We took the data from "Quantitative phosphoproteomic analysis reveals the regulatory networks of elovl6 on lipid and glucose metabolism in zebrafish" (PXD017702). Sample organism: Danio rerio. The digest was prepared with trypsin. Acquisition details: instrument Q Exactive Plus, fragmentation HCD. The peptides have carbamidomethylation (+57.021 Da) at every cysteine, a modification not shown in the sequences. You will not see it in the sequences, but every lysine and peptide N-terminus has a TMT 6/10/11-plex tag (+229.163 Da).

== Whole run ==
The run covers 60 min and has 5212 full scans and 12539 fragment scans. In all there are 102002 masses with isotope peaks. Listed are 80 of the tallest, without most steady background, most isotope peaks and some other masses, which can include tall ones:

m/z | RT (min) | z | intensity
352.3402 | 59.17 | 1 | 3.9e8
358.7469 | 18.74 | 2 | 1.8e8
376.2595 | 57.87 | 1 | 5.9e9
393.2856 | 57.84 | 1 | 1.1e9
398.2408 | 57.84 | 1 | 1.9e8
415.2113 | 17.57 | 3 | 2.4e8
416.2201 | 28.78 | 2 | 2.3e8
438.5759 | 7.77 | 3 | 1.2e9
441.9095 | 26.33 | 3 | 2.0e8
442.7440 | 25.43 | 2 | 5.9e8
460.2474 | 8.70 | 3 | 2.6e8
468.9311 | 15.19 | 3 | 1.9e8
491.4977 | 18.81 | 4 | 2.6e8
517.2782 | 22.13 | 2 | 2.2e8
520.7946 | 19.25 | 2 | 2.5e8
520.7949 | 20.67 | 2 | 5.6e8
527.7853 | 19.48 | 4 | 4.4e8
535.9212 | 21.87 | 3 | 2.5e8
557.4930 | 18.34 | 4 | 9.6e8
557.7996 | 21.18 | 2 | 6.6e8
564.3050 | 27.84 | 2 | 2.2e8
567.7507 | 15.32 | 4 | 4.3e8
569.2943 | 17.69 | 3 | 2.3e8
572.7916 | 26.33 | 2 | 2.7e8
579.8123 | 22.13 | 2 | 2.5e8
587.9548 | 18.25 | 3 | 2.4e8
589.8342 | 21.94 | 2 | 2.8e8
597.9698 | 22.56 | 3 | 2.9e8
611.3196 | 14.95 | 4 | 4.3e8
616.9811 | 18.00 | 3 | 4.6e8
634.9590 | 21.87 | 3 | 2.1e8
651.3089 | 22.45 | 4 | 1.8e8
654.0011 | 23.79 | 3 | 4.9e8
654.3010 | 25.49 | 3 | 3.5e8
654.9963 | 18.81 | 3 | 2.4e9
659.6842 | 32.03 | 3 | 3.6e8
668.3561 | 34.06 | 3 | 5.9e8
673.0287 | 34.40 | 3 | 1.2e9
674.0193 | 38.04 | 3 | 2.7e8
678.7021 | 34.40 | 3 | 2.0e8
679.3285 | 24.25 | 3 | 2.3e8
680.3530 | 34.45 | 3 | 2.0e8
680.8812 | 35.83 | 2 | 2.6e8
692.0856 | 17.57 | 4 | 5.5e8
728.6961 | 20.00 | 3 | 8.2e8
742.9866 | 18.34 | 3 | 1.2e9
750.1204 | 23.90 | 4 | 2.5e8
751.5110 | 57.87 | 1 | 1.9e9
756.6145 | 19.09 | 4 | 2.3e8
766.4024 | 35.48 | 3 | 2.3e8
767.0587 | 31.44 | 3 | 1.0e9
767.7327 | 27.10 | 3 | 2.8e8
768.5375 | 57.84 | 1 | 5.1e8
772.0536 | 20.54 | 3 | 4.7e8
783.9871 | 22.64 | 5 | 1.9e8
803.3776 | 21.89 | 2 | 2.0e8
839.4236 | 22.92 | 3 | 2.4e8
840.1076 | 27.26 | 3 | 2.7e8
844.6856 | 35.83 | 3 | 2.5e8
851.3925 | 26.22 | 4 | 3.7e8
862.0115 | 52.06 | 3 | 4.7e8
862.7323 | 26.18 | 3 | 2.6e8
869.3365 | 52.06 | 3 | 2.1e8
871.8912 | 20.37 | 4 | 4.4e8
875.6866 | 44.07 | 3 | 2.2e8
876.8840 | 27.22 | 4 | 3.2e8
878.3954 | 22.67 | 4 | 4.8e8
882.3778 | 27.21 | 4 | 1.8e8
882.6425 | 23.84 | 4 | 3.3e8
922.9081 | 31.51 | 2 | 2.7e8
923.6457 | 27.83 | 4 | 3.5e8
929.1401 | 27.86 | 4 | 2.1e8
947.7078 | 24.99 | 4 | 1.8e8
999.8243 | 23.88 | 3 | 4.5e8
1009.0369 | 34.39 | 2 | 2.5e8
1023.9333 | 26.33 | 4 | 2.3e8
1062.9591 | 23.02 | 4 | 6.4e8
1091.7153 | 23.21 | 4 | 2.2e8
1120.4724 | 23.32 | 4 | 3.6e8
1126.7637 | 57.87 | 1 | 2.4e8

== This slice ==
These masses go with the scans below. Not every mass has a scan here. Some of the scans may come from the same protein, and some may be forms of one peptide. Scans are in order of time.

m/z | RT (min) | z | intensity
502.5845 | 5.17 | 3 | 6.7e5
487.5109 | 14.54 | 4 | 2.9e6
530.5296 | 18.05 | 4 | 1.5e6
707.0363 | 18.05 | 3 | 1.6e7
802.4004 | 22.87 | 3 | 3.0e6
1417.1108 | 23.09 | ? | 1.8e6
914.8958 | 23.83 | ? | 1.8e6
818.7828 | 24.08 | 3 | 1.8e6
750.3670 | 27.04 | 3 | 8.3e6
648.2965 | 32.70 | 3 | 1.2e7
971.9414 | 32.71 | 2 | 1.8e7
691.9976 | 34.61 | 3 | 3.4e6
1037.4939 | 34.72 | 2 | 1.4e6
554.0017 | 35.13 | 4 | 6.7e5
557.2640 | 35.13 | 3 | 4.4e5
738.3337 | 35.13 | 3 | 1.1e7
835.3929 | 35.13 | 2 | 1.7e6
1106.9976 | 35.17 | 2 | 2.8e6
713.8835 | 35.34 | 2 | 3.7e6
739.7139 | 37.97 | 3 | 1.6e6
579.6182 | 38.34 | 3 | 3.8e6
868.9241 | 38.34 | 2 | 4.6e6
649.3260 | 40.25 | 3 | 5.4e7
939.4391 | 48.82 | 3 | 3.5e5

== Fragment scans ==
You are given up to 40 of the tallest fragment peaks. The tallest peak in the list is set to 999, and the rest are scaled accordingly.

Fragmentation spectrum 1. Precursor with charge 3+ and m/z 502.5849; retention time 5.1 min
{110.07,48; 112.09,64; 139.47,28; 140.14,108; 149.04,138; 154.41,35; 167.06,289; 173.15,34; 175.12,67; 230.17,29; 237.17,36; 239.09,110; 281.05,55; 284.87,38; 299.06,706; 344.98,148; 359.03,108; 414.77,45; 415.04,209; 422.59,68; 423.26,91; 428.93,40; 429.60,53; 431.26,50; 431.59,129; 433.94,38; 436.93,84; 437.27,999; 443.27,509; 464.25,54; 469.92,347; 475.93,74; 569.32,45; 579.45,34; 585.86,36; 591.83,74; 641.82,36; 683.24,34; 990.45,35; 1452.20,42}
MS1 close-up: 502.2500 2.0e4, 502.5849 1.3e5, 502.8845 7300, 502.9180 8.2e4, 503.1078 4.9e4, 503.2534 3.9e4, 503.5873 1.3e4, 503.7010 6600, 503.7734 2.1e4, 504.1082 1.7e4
Ion assignments: no assignments
Ranked matches: unknown

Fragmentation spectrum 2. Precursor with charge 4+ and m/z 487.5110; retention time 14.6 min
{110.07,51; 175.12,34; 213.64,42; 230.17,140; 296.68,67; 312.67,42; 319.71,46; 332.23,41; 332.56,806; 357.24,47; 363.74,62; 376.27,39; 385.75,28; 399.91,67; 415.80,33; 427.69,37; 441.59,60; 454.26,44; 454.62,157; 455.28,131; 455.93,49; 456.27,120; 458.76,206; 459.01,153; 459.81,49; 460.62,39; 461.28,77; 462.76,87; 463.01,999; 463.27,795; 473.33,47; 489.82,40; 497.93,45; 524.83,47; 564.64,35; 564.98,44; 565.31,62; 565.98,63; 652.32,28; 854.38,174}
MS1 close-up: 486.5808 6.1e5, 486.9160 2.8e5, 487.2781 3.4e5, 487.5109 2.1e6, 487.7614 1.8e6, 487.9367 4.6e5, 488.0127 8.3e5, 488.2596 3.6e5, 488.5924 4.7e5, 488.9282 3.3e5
Ion assignments:
376.27,y1 +K
473.33,y2 +P
363.74,y4 2+ +PR
332.56,y6 3+ +IR
399.91,y8 3+ +SD
454.26,b2 +SH
489.82,y6-NH3 2+
652.32,b4-H3PO4
854.38,b6-H3PO4
427.69,b6-H3PO4 2+
463.01,parent-H3PO4 4+
110.07,immonium H
230.17,whole tag
463.27,parent-H3PO4 4+ iso1
Ranked matches:
1) SHS[+79.9663]ESDIRPRPK [low, 55%]
2) SHSES[+79.9663]DIRPRPK [low, 40%]
3) S[+79.9663]HSESDIRPRPK [very low, 5%]
From: Uncharacterized protein hyls1 isoform X1 (hyls1, A0A8M3AXF2)

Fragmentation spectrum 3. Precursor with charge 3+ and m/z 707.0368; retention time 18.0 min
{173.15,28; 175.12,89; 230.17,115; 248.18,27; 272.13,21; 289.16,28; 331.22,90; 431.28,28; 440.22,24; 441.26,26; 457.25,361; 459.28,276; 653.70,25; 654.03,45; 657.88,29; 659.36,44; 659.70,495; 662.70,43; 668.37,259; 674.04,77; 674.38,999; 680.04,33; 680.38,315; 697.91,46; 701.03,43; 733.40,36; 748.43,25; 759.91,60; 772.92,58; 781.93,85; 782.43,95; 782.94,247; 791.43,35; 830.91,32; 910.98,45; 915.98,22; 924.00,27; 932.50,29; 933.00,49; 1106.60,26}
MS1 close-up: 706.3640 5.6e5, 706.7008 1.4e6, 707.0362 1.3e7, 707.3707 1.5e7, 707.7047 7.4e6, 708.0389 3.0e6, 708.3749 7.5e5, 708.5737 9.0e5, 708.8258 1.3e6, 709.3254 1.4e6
Ion assignments:
175.12,y1 +R
289.16,y2 +N
457.25,y4 +PA
830.91,y13 2+
331.22,b1 +T
459.28,b2 +Q
697.91,b9 2+
748.43,b10 2+ +T
915.98,b13 2+ +S[+79.9663]PA
272.13,y2-NH3
440.22,y4-NH3
781.93,y13-H3PO4 2+
441.26,b2-H2O
733.40,b5-NH3
782.94,b11-H3PO4 2+
924.00,b14-H3PO4 2+
431.28,a2
674.38,parent-H3PO4 3+
701.03,parent-H2O 3+
230.17,whole tag
782.43,y13-H3PO4 2+ iso1
Ranked matches:
1) TQPPPSAEKTS[+79.9663]PANR [very high, 98%]
From: Protein kinase C-binding protein 1,-like (prkcbp1l, F1QYK7)

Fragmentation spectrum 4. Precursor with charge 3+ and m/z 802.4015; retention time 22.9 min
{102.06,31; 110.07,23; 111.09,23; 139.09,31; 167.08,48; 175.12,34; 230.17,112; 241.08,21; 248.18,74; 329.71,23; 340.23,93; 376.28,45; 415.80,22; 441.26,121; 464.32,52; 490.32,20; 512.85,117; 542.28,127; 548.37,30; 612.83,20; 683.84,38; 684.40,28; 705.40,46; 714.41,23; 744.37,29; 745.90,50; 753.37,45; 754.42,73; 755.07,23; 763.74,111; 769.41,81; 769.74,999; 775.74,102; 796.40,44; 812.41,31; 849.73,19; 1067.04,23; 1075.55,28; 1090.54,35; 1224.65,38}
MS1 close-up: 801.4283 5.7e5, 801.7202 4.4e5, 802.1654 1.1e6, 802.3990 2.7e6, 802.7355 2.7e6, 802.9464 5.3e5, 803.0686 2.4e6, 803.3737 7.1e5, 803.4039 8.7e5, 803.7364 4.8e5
Ion assignments:
175.12,y1 +R
340.23,y3 2+ +FK
441.26,y5 2+ +SD
542.28,y7 2+ +SD
683.84,y10 2+ +PAD
812.41,y13 2+ +GSL
684.40,b4-H3PO4
1224.65,b10-H3PO4
612.83,b10-H3PO4 2+
1067.04,b16-H3PO4 2+
769.74,parent-H3PO4 3+
796.40,parent-H2O 3+
230.17,whole tag
Ranked matches:
1) RTQS[+79.9663]GSLPADSDSDFKR [low, 55%]
2) RT[+79.9663]QSGSLPADSDSDFKR [very low, 20%]
3) RTQSGS[+79.9663]LPADSDSDFKR [very low, 10%]
From: Liprin-beta-2b isoform 1 (ppfibp2b, F1QB48)

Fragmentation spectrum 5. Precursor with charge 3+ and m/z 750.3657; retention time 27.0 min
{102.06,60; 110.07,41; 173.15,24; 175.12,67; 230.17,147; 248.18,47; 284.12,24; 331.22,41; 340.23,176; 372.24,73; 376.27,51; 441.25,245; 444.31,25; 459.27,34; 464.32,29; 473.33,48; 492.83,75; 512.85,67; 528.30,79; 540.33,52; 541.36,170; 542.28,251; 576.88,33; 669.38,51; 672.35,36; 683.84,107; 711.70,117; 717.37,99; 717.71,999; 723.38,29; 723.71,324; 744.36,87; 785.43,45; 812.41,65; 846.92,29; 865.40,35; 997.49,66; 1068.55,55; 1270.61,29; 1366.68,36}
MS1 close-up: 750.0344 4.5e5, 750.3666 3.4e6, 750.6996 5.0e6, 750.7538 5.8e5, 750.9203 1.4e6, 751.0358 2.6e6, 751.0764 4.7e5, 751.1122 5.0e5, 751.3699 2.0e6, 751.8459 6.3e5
Ion assignments:
175.12,y1 +R
340.23,y3 2+ +FK
441.25,y5 2+ +SD
542.28,y7 2+ +SD
1366.68,y10 +PAD
683.84,y10 2+
812.41,y13 2+ +GSL
331.22,b1 +T
459.27,b2 +Q
846.92,y14-H3PO4 2+
528.30,b3-H3PO4
672.35,b5-H3PO4
785.43,b6-H3PO4
865.40,b6-H2O
1068.55,b9-H3PO4
1270.61,b11-H3PO4
717.71,parent-H3PO4 3+
744.36,parent-H2O 3+
284.12,int PAD
230.17,whole tag
Ranked matches:
1) TQS[+79.9663]GSLPADSDSDFKR [high, 95%]
From: Liprin-beta-2b isoform 1 (ppfibp2b, F1QB48)

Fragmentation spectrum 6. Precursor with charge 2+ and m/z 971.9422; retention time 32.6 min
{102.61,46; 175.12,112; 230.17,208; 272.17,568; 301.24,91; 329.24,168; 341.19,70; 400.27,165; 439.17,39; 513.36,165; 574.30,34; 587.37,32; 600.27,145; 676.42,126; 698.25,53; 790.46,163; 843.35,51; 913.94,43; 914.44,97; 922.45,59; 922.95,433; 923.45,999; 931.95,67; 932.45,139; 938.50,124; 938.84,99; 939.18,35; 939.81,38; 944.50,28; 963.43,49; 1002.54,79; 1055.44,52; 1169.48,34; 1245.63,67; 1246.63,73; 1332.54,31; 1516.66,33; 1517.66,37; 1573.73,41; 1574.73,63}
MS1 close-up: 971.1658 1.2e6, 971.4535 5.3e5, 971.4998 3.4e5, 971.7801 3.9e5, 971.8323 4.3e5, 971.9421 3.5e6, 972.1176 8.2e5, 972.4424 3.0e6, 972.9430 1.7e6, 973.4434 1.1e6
Ion assignments:
175.12,y1 +R
272.17,y2 +P
439.17,y3 +S[+79.9663]
698.25,y6 +GSD
329.24,b1 +V
400.27,b2 +A
513.36,b3 +L
676.42,b4 +Y
790.46,b5 +N
1002.54,b7 +PD
1245.63,b9 +QD
341.19,y3-H3PO4
600.27,y6-H3PO4
843.35,y8-H3PO4
1055.44,y10-H3PO4
1169.48,y11-H3PO4
1332.54,y12-H3PO4
1516.66,y14-H3PO4
1573.73,b13-H3PO4
301.24,a1
922.95,parent-H3PO4 2+
963.43,parent-NH3 2+
230.17,whole tag
1246.63,b9 iso1
1517.66,y14-H3PO4 iso1
1574.73,b13-H3PO4 iso1
Ranked matches:
1) VALYNPDQDGSDS[+79.9663]PR [very high, 99%]
From: Forkhead box J3 (foxj3, A0A2R8Q307)

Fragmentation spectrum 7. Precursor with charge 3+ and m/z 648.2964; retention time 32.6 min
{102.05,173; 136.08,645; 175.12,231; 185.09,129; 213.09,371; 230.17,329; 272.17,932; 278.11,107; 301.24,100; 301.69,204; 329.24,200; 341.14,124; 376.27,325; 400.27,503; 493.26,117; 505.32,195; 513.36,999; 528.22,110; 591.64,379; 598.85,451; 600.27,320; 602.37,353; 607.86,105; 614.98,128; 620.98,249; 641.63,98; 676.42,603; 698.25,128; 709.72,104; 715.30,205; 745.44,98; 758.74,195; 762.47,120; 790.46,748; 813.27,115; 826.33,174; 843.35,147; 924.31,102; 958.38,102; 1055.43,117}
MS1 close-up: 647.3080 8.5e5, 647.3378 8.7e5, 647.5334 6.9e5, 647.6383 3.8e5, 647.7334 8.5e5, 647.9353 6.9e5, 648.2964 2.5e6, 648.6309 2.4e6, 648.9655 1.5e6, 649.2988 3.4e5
The same neutral mass as scan 6, in a different charge state and at about the same time. Recurring here: that scan's b1, b2, b3, b4, b5, y1, y2 and y6.
Ion assignments:
175.12,y1 +R
272.17,y2 +P
698.25,y6
813.27,y7 +D
329.24,b1 +V
400.27,b2 +A
513.36,b3 +L
676.42,b4 +Y
790.46,b5 +N
600.27,y6-H3PO4
715.30,y7-H3PO4
843.35,y8-H3PO4
924.31,y8-NH3
958.38,y9-H3PO4
1055.43,y10-H3PO4
528.22,y10-H3PO4 2+
301.24,a1
762.47,a5
185.09,int PD-CO
213.09,int PD
278.11,int YN
341.14,int PDQ
136.08,immonium Y
230.17,whole tag
Ranked matches:
1) VALYNPDQDGSDS[+79.9663]PR [high, 95%]
2) VALYNPDQDGS[+79.9663]DSPR [very low, 5%]
From: Forkhead box J3 (foxj3, A0A2R8Q307)

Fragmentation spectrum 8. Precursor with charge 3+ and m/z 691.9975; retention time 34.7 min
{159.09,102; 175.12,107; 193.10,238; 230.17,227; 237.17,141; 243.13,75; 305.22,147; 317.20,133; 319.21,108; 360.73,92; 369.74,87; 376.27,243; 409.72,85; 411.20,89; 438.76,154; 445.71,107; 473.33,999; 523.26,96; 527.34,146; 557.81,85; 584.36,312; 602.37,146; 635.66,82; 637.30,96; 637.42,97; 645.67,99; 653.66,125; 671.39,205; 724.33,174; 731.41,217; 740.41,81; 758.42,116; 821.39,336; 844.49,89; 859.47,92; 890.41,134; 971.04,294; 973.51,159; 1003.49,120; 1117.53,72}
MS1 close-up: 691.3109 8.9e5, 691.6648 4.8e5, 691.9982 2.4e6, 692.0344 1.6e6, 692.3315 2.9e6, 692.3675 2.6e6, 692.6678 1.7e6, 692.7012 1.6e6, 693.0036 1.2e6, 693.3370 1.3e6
Ion assignments:
175.12,y1 +R
523.26,y4 +SFN
637.30,y5 +N
724.33,y6 +S
821.39,y7 +P
411.20,y7 2+
317.20,b1 +S
527.34,b3 +PL
584.36,b4 +G
671.39,b5 +S
758.42,b6 +S
859.47,b7 +T
973.51,b8 +N
890.41,y8-H3PO4
445.71,y8-H3PO4 2+
1003.49,y9-H3PO4
1117.53,y10-H3PO4
740.41,b6-H2O
230.17,whole tag
Ranked matches:
1) SPLGSSTNLS[+79.9663]PSNSFNR [very high, 99%]
From: Epidermal growth factor receptor substrate 15-like 1 isoform X1 (eps15l1b, A0AC58I0W2)

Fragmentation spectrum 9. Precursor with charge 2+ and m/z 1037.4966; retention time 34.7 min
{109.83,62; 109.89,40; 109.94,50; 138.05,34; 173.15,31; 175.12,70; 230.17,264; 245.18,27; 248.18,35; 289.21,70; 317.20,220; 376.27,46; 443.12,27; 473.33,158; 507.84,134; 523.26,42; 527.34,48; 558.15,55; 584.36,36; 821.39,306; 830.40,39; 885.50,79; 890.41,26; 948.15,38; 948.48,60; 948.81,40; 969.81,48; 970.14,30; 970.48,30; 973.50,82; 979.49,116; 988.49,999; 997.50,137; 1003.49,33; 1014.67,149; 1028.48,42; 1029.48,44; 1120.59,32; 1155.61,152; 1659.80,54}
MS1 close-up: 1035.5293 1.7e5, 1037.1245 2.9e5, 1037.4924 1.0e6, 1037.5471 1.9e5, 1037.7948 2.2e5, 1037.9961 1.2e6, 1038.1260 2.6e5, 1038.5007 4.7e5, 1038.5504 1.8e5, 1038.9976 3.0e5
Same neutral mass as scan 8, at another charge and at about the same time. The peaks in common include scan 8's b1, b3, b4, b8, y1, y4 and y7.
Ion assignments:
175.12,y1 +R
523.26,y4 +SFN
821.39,y7 +PSN
317.20,b1 +S
527.34,b3 +PL
584.36,b4 +G
973.50,b8
890.41,y8-H3PO4
1003.49,y9-H3PO4
1659.80,y16-H3PO4
830.40,y16-H3PO4 2+
1155.61,b10-H3PO4
289.21,a1
988.49,parent-H3PO4 2+
1028.48,parent-H2O 2+
230.17,whole tag
Ranked matches:
1) SPLGSSTNLS[+79.9663]PSNSFNR [very high, 99%]
From: Epidermal growth factor receptor substrate 15-like 1 isoform X1 (eps15l1b, A0AC58I0W2)

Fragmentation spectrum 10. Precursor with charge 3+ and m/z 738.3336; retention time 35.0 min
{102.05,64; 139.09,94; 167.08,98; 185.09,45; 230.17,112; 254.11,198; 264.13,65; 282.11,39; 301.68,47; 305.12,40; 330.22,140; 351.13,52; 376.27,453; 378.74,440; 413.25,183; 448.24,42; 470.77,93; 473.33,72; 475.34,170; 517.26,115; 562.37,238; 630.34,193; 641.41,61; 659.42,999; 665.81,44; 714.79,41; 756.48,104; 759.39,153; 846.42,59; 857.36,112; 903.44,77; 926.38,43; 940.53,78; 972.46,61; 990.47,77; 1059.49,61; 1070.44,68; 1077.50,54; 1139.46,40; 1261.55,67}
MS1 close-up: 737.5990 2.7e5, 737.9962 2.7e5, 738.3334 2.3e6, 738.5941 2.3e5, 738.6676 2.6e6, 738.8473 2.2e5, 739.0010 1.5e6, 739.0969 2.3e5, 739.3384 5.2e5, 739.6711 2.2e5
Ion assignments:
376.27,y1 +K
475.34,y2 +V
562.37,y3 +S
659.42,y4 +P
330.22,y4 2+
756.48,y5 +P
378.74,y5 2+
448.24,b2 +SM
857.36,b5 +S[+79.9663]IE
641.41,y4-H2O
413.25,y6-H3PO4 2+
940.53,y7-H3PO4
470.77,y7-H3PO4 2+
517.26,b3-H3PO4
630.34,b4-H3PO4
759.39,b5-H3PO4
846.42,b6-H3PO4
926.38,b6-H2O
903.44,b7-H3PO4
990.47,b8-H3PO4
1070.44,b8-H2O
1077.50,b9-H3PO4
167.08,int PS-H2O
185.09,int PS
102.05,immonium E
230.17,whole tag
Ranked matches:
1) SMS[+79.9663]IESGSSDS[+79.9663]PPSVK [high, 95%]
From: Intersectin-1 (itsn1, A0A8M2BIP7)

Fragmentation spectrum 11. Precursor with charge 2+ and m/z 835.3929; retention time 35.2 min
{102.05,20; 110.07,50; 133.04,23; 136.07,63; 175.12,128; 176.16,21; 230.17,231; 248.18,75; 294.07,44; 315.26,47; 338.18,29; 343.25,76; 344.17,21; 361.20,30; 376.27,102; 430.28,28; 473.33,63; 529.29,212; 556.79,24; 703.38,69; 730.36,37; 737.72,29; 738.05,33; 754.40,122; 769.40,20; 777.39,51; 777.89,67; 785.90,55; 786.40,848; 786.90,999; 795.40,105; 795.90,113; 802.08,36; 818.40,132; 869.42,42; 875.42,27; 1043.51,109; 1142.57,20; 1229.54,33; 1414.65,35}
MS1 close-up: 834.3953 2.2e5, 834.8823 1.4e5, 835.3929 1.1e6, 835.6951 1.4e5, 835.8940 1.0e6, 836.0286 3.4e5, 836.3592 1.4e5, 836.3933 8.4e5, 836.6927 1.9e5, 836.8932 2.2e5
Ion assignments:
175.12,y1 +R
361.20,y2 +W
529.29,y4 +PA
343.25,b1 +L
430.28,b2 +S
703.38,b5 +GTD
818.40,b6 +D
875.42,b7 +G
344.17,y2-NH3
754.40,y7-H3PO4
869.42,y8-H3PO4
1229.54,y12-H3PO4
1043.51,b9-H3PO4
315.26,a1
786.40,parent-H3PO4 2+
230.17,whole tag
786.90,parent-H3PO4 2+ iso1
Ranked matches:
1) LSGTDDGVS[+79.9663]PAWR [very high, 99%]
From: Intersectin-1 (itsn1, A0A8M2BIP7)

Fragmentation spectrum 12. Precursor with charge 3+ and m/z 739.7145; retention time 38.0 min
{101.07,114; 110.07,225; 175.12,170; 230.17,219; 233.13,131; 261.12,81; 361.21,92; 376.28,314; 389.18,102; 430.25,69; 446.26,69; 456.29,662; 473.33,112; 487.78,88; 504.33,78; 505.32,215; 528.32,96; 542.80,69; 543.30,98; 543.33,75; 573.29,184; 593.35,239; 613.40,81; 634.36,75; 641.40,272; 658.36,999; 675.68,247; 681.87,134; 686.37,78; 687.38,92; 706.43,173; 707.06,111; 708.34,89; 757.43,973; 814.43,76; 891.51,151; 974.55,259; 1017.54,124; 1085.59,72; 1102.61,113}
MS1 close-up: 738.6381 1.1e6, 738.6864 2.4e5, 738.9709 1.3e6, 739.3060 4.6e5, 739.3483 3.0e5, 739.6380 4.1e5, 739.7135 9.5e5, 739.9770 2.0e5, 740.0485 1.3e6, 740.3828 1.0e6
Ion assignments:
175.12,y1 +R
456.29,y4 +PAI
593.35,y5 +H
706.43,y6 +L
891.51,y8 +GQ
446.26,y8 2+
430.25,b2 +EA
543.33,b3 +L
658.36,b4 +D
757.43,b5 +V
1017.54,b7 +PY
974.55,y9-H3PO4
487.78,y9-H3PO4 2+
1102.61,y10-H3PO4
681.87,y12-H3PO4 2+
707.06,parent-H3PO4 3+
233.13,int PY-CO
261.12,int PY
389.18,int PYQ
101.07,immonium Q
110.07,immonium H
230.17,whole tag
Ranked matches:
1) EALDVPYQT[+79.9663]GQLHPAIR [very high, 99%]
From: Receptor-type tyrosine-protein phosphatase kappa (ptprma, Q503S4)

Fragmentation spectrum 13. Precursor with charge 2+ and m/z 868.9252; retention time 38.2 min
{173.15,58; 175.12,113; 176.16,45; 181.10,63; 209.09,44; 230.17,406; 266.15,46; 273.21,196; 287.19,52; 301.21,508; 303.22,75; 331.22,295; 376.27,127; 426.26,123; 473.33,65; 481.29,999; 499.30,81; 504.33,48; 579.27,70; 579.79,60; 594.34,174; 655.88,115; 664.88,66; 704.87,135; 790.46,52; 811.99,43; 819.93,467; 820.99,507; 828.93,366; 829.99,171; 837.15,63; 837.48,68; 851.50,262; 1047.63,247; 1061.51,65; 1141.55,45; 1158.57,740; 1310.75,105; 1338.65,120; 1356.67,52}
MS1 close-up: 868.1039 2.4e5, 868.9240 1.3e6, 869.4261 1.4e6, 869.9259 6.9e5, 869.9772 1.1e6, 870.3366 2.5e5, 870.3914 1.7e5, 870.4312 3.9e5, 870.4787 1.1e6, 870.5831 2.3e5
Ion assignments:
175.12,y1 +R
1061.51,y9
579.79,y10 2+ +P
301.21,b1 +A
579.27,b3 +PT[+79.9663]
1158.57,b9
1338.65,y12-H3PO4
481.29,b3-H3PO4
1141.55,b9-NH3
273.21,a1
819.93,parent-H3PO4 2+
230.17,whole tag
Ranked matches:
1) APT[+79.9663]PPVSQAWMSR [high, 90%]
From: Intersectin-1 (itsn1, A0A8M2BIP7)

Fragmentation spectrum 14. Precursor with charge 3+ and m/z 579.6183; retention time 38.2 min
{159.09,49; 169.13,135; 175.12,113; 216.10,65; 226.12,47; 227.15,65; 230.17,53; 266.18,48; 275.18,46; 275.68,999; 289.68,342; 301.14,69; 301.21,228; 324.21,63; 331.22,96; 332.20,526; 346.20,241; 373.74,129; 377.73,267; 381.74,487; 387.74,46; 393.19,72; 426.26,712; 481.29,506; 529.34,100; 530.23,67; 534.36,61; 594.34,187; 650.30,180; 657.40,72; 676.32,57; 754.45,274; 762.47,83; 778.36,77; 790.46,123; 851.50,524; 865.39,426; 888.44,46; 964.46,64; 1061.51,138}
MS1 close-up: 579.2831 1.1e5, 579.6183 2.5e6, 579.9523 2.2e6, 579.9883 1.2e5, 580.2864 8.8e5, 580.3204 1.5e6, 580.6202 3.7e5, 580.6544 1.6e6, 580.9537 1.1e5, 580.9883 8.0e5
The same neutral mass as scan 13, in a different charge state and at about the same time. Shared peaks include scan 13's b1, y1 and y9.
Ion assignments:
175.12,y1 +R
393.19,y3 +MS
650.30,y5 +AW
778.36,y6 +Q
865.39,y7 +S
964.46,y8 +V
1061.51,y9 +P
301.21,b1 +A
676.32,b4 +PT[+79.9663]P
481.29,b3-H3PO4
159.09,immonium W
230.17,whole tag
Ranked matches:
1) APT[+79.9663]PPVSQAWMSR [very high, 99%]
From: Intersectin-1 (itsn1, A0A8M2BIP7)

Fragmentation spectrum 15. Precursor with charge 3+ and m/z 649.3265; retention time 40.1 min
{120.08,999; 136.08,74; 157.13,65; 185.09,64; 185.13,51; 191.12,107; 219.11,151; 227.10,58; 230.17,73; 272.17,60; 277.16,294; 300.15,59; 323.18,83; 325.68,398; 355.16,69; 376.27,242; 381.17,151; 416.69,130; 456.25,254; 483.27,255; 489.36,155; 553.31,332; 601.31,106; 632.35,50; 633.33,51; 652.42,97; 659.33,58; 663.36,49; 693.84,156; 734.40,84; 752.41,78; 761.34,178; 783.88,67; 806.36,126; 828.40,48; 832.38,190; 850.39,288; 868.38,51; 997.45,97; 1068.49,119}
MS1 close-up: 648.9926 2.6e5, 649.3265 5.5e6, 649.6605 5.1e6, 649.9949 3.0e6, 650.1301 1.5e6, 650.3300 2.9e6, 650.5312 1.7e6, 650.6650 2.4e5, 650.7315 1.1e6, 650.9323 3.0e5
Ion assignments:
272.17,y2 +PR
456.25,y4 +PS
553.31,y5 +P
277.16,y5 2+
325.68,y6 2+ +P
850.39,b6
997.45,b7 +F
1068.49,b8 +A
632.35,y6-H2O
633.33,y6-NH3
483.27,b3-H3PO4
761.34,b5-H2O
752.41,b6-H3PO4
832.38,b6-H2O
157.13,int AL-CO
185.09,int PS
185.13,int AL
191.12,int AF-CO
219.11,int AF
300.15,int ALD
120.08,immonium F
230.17,whole tag
Ranked matches:
1) PSS[+79.9663]PTAFALDPPPSPR [moderate, 80%]
2) PS[+79.9663]SPTAFALDPPPSPR [very low, 15%]
From: Histidine ammonia-lyase isoform X1 (hal, A0AC58IU14)

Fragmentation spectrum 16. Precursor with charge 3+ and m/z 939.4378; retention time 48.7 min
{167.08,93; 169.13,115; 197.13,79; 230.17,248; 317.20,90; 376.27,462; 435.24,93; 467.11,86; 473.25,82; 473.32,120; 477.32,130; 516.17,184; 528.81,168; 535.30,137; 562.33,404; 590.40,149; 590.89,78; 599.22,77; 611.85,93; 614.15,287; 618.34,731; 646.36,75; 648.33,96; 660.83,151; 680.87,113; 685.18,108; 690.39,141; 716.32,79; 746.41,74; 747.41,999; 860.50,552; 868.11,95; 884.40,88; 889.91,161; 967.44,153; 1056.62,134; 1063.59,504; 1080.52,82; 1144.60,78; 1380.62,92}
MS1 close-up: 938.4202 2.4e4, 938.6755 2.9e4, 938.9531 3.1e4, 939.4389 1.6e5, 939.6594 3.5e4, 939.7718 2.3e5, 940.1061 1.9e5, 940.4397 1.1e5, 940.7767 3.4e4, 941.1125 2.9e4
Ion assignments:
376.27,y1 +K
562.33,y3 +GE
690.39,y4 +Q
747.41,y5 +G
860.50,y6 +L
1056.62,y8 +PV
528.81,y8 2+
660.83,y10 2+ +PS[+79.9663]
317.20,b1 +S
535.30,b3 +AF
716.32,b4 +T[+79.9663]
884.40,b6 +PA
611.85,y10-H3PO4 2+
618.34,b4-H3PO4
967.44,b7-H2O
1080.52,b8-H2O
1144.60,b10-H3PO4
169.13,int PV-CO
197.13,int PV
230.17,whole tag
Ranked matches:
1) SAFT[+79.9663]PATLSGSS[+79.9663]PS[+79.9663]PVLGQGEK [moderate, 65%]
2) SAFT[+79.9663]PAT[+79.9663]LSGSSPS[+79.9663]PVLGQGEK [very low, 20%]
3) SAFT[+79.9663]PATLSGS[+79.9663]SPS[+79.9663]PVLGQGEK [very low, 5%]
From: Intersectin-1 (itsn1, A0A8M2BIP7)

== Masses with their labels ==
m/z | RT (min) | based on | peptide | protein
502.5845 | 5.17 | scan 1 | unlabelled | -
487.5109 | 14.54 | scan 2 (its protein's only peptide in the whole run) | SHS[+79.9663]ESDIRPRPK (site uncertain) | hyls1 (rests on one peptide)
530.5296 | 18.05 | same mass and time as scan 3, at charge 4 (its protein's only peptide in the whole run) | TQPPPSAEKTS[+79.9663]PANR | prkcbp1l (rests on one peptide)
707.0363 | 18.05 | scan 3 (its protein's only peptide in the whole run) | TQPPPSAEKTS[+79.9663]PANR | prkcbp1l (rests on one peptide)
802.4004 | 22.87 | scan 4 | RTQS[+79.9663]GSLPADSDSDFKR (site uncertain) | ppfibp2b
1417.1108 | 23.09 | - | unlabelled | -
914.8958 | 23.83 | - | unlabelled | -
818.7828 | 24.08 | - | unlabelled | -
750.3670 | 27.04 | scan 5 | TQS[+79.9663]GSLPADSDSDFKR | ppfibp2b
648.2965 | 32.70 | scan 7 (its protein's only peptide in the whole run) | VALYNPDQDGSDS[+79.9663]PR (site uncertain) | foxj3 (rests on one peptide)
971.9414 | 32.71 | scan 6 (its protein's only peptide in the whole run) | VALYNPDQDGSDS[+79.9663]PR | foxj3 (rests on one peptide)
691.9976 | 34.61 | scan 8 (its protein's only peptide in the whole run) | SPLGSSTNLS[+79.9663]PSNSFNR | eps15l1b (rests on one peptide)
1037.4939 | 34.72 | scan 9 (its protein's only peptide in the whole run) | SPLGSSTNLS[+79.9663]PSNSFNR | eps15l1b (rests on one peptide)
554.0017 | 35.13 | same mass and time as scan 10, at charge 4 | SMS[+79.9663]IESGSSDS[+79.9663]PPSVK | itsn1
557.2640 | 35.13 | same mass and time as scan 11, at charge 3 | LSGTDDGVS[+79.9663]PAWR | itsn1
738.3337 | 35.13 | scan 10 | SMS[+79.9663]IESGSSDS[+79.9663]PPSVK | itsn1
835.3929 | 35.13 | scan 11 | LSGTDDGVS[+79.9663]PAWR | itsn1
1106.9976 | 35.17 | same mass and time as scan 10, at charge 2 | SMS[+79.9663]IESGSSDS[+79.9663]PPSVK | itsn1
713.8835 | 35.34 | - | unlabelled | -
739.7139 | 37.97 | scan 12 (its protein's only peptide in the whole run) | EALDVPYQT[+79.9663]GQLHPAIR | ptprma (rests on one peptide)
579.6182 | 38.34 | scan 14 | APT[+79.9663]PPVSQAWMSR | itsn1
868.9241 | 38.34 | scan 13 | APT[+79.9663]PPVSQAWMSR | itsn1
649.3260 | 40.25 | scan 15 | PSS[+79.9663]PTAFALDPPPSPR (site uncertain) | hal
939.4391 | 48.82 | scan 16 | SAFT[+79.9663]PATLSGSS[+79.9663]PS[+79.9663]PVLGQGEK (site uncertain) | itsn1

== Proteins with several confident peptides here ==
- Scans 4 and 5: 2 peptides of Liprin-beta-2b isoform 1 (ppfibp2b, F1QB48). These scans cover residues 576-592 of its 979 residues.
- Scans 10, 11, 13, 14 and 16: 4 peptides of Intersectin-1 (itsn1, A0A8M2BIP7). These scans cover residues 645-657, 664-676, 906-927 and 991-1006 of its 1751 residues.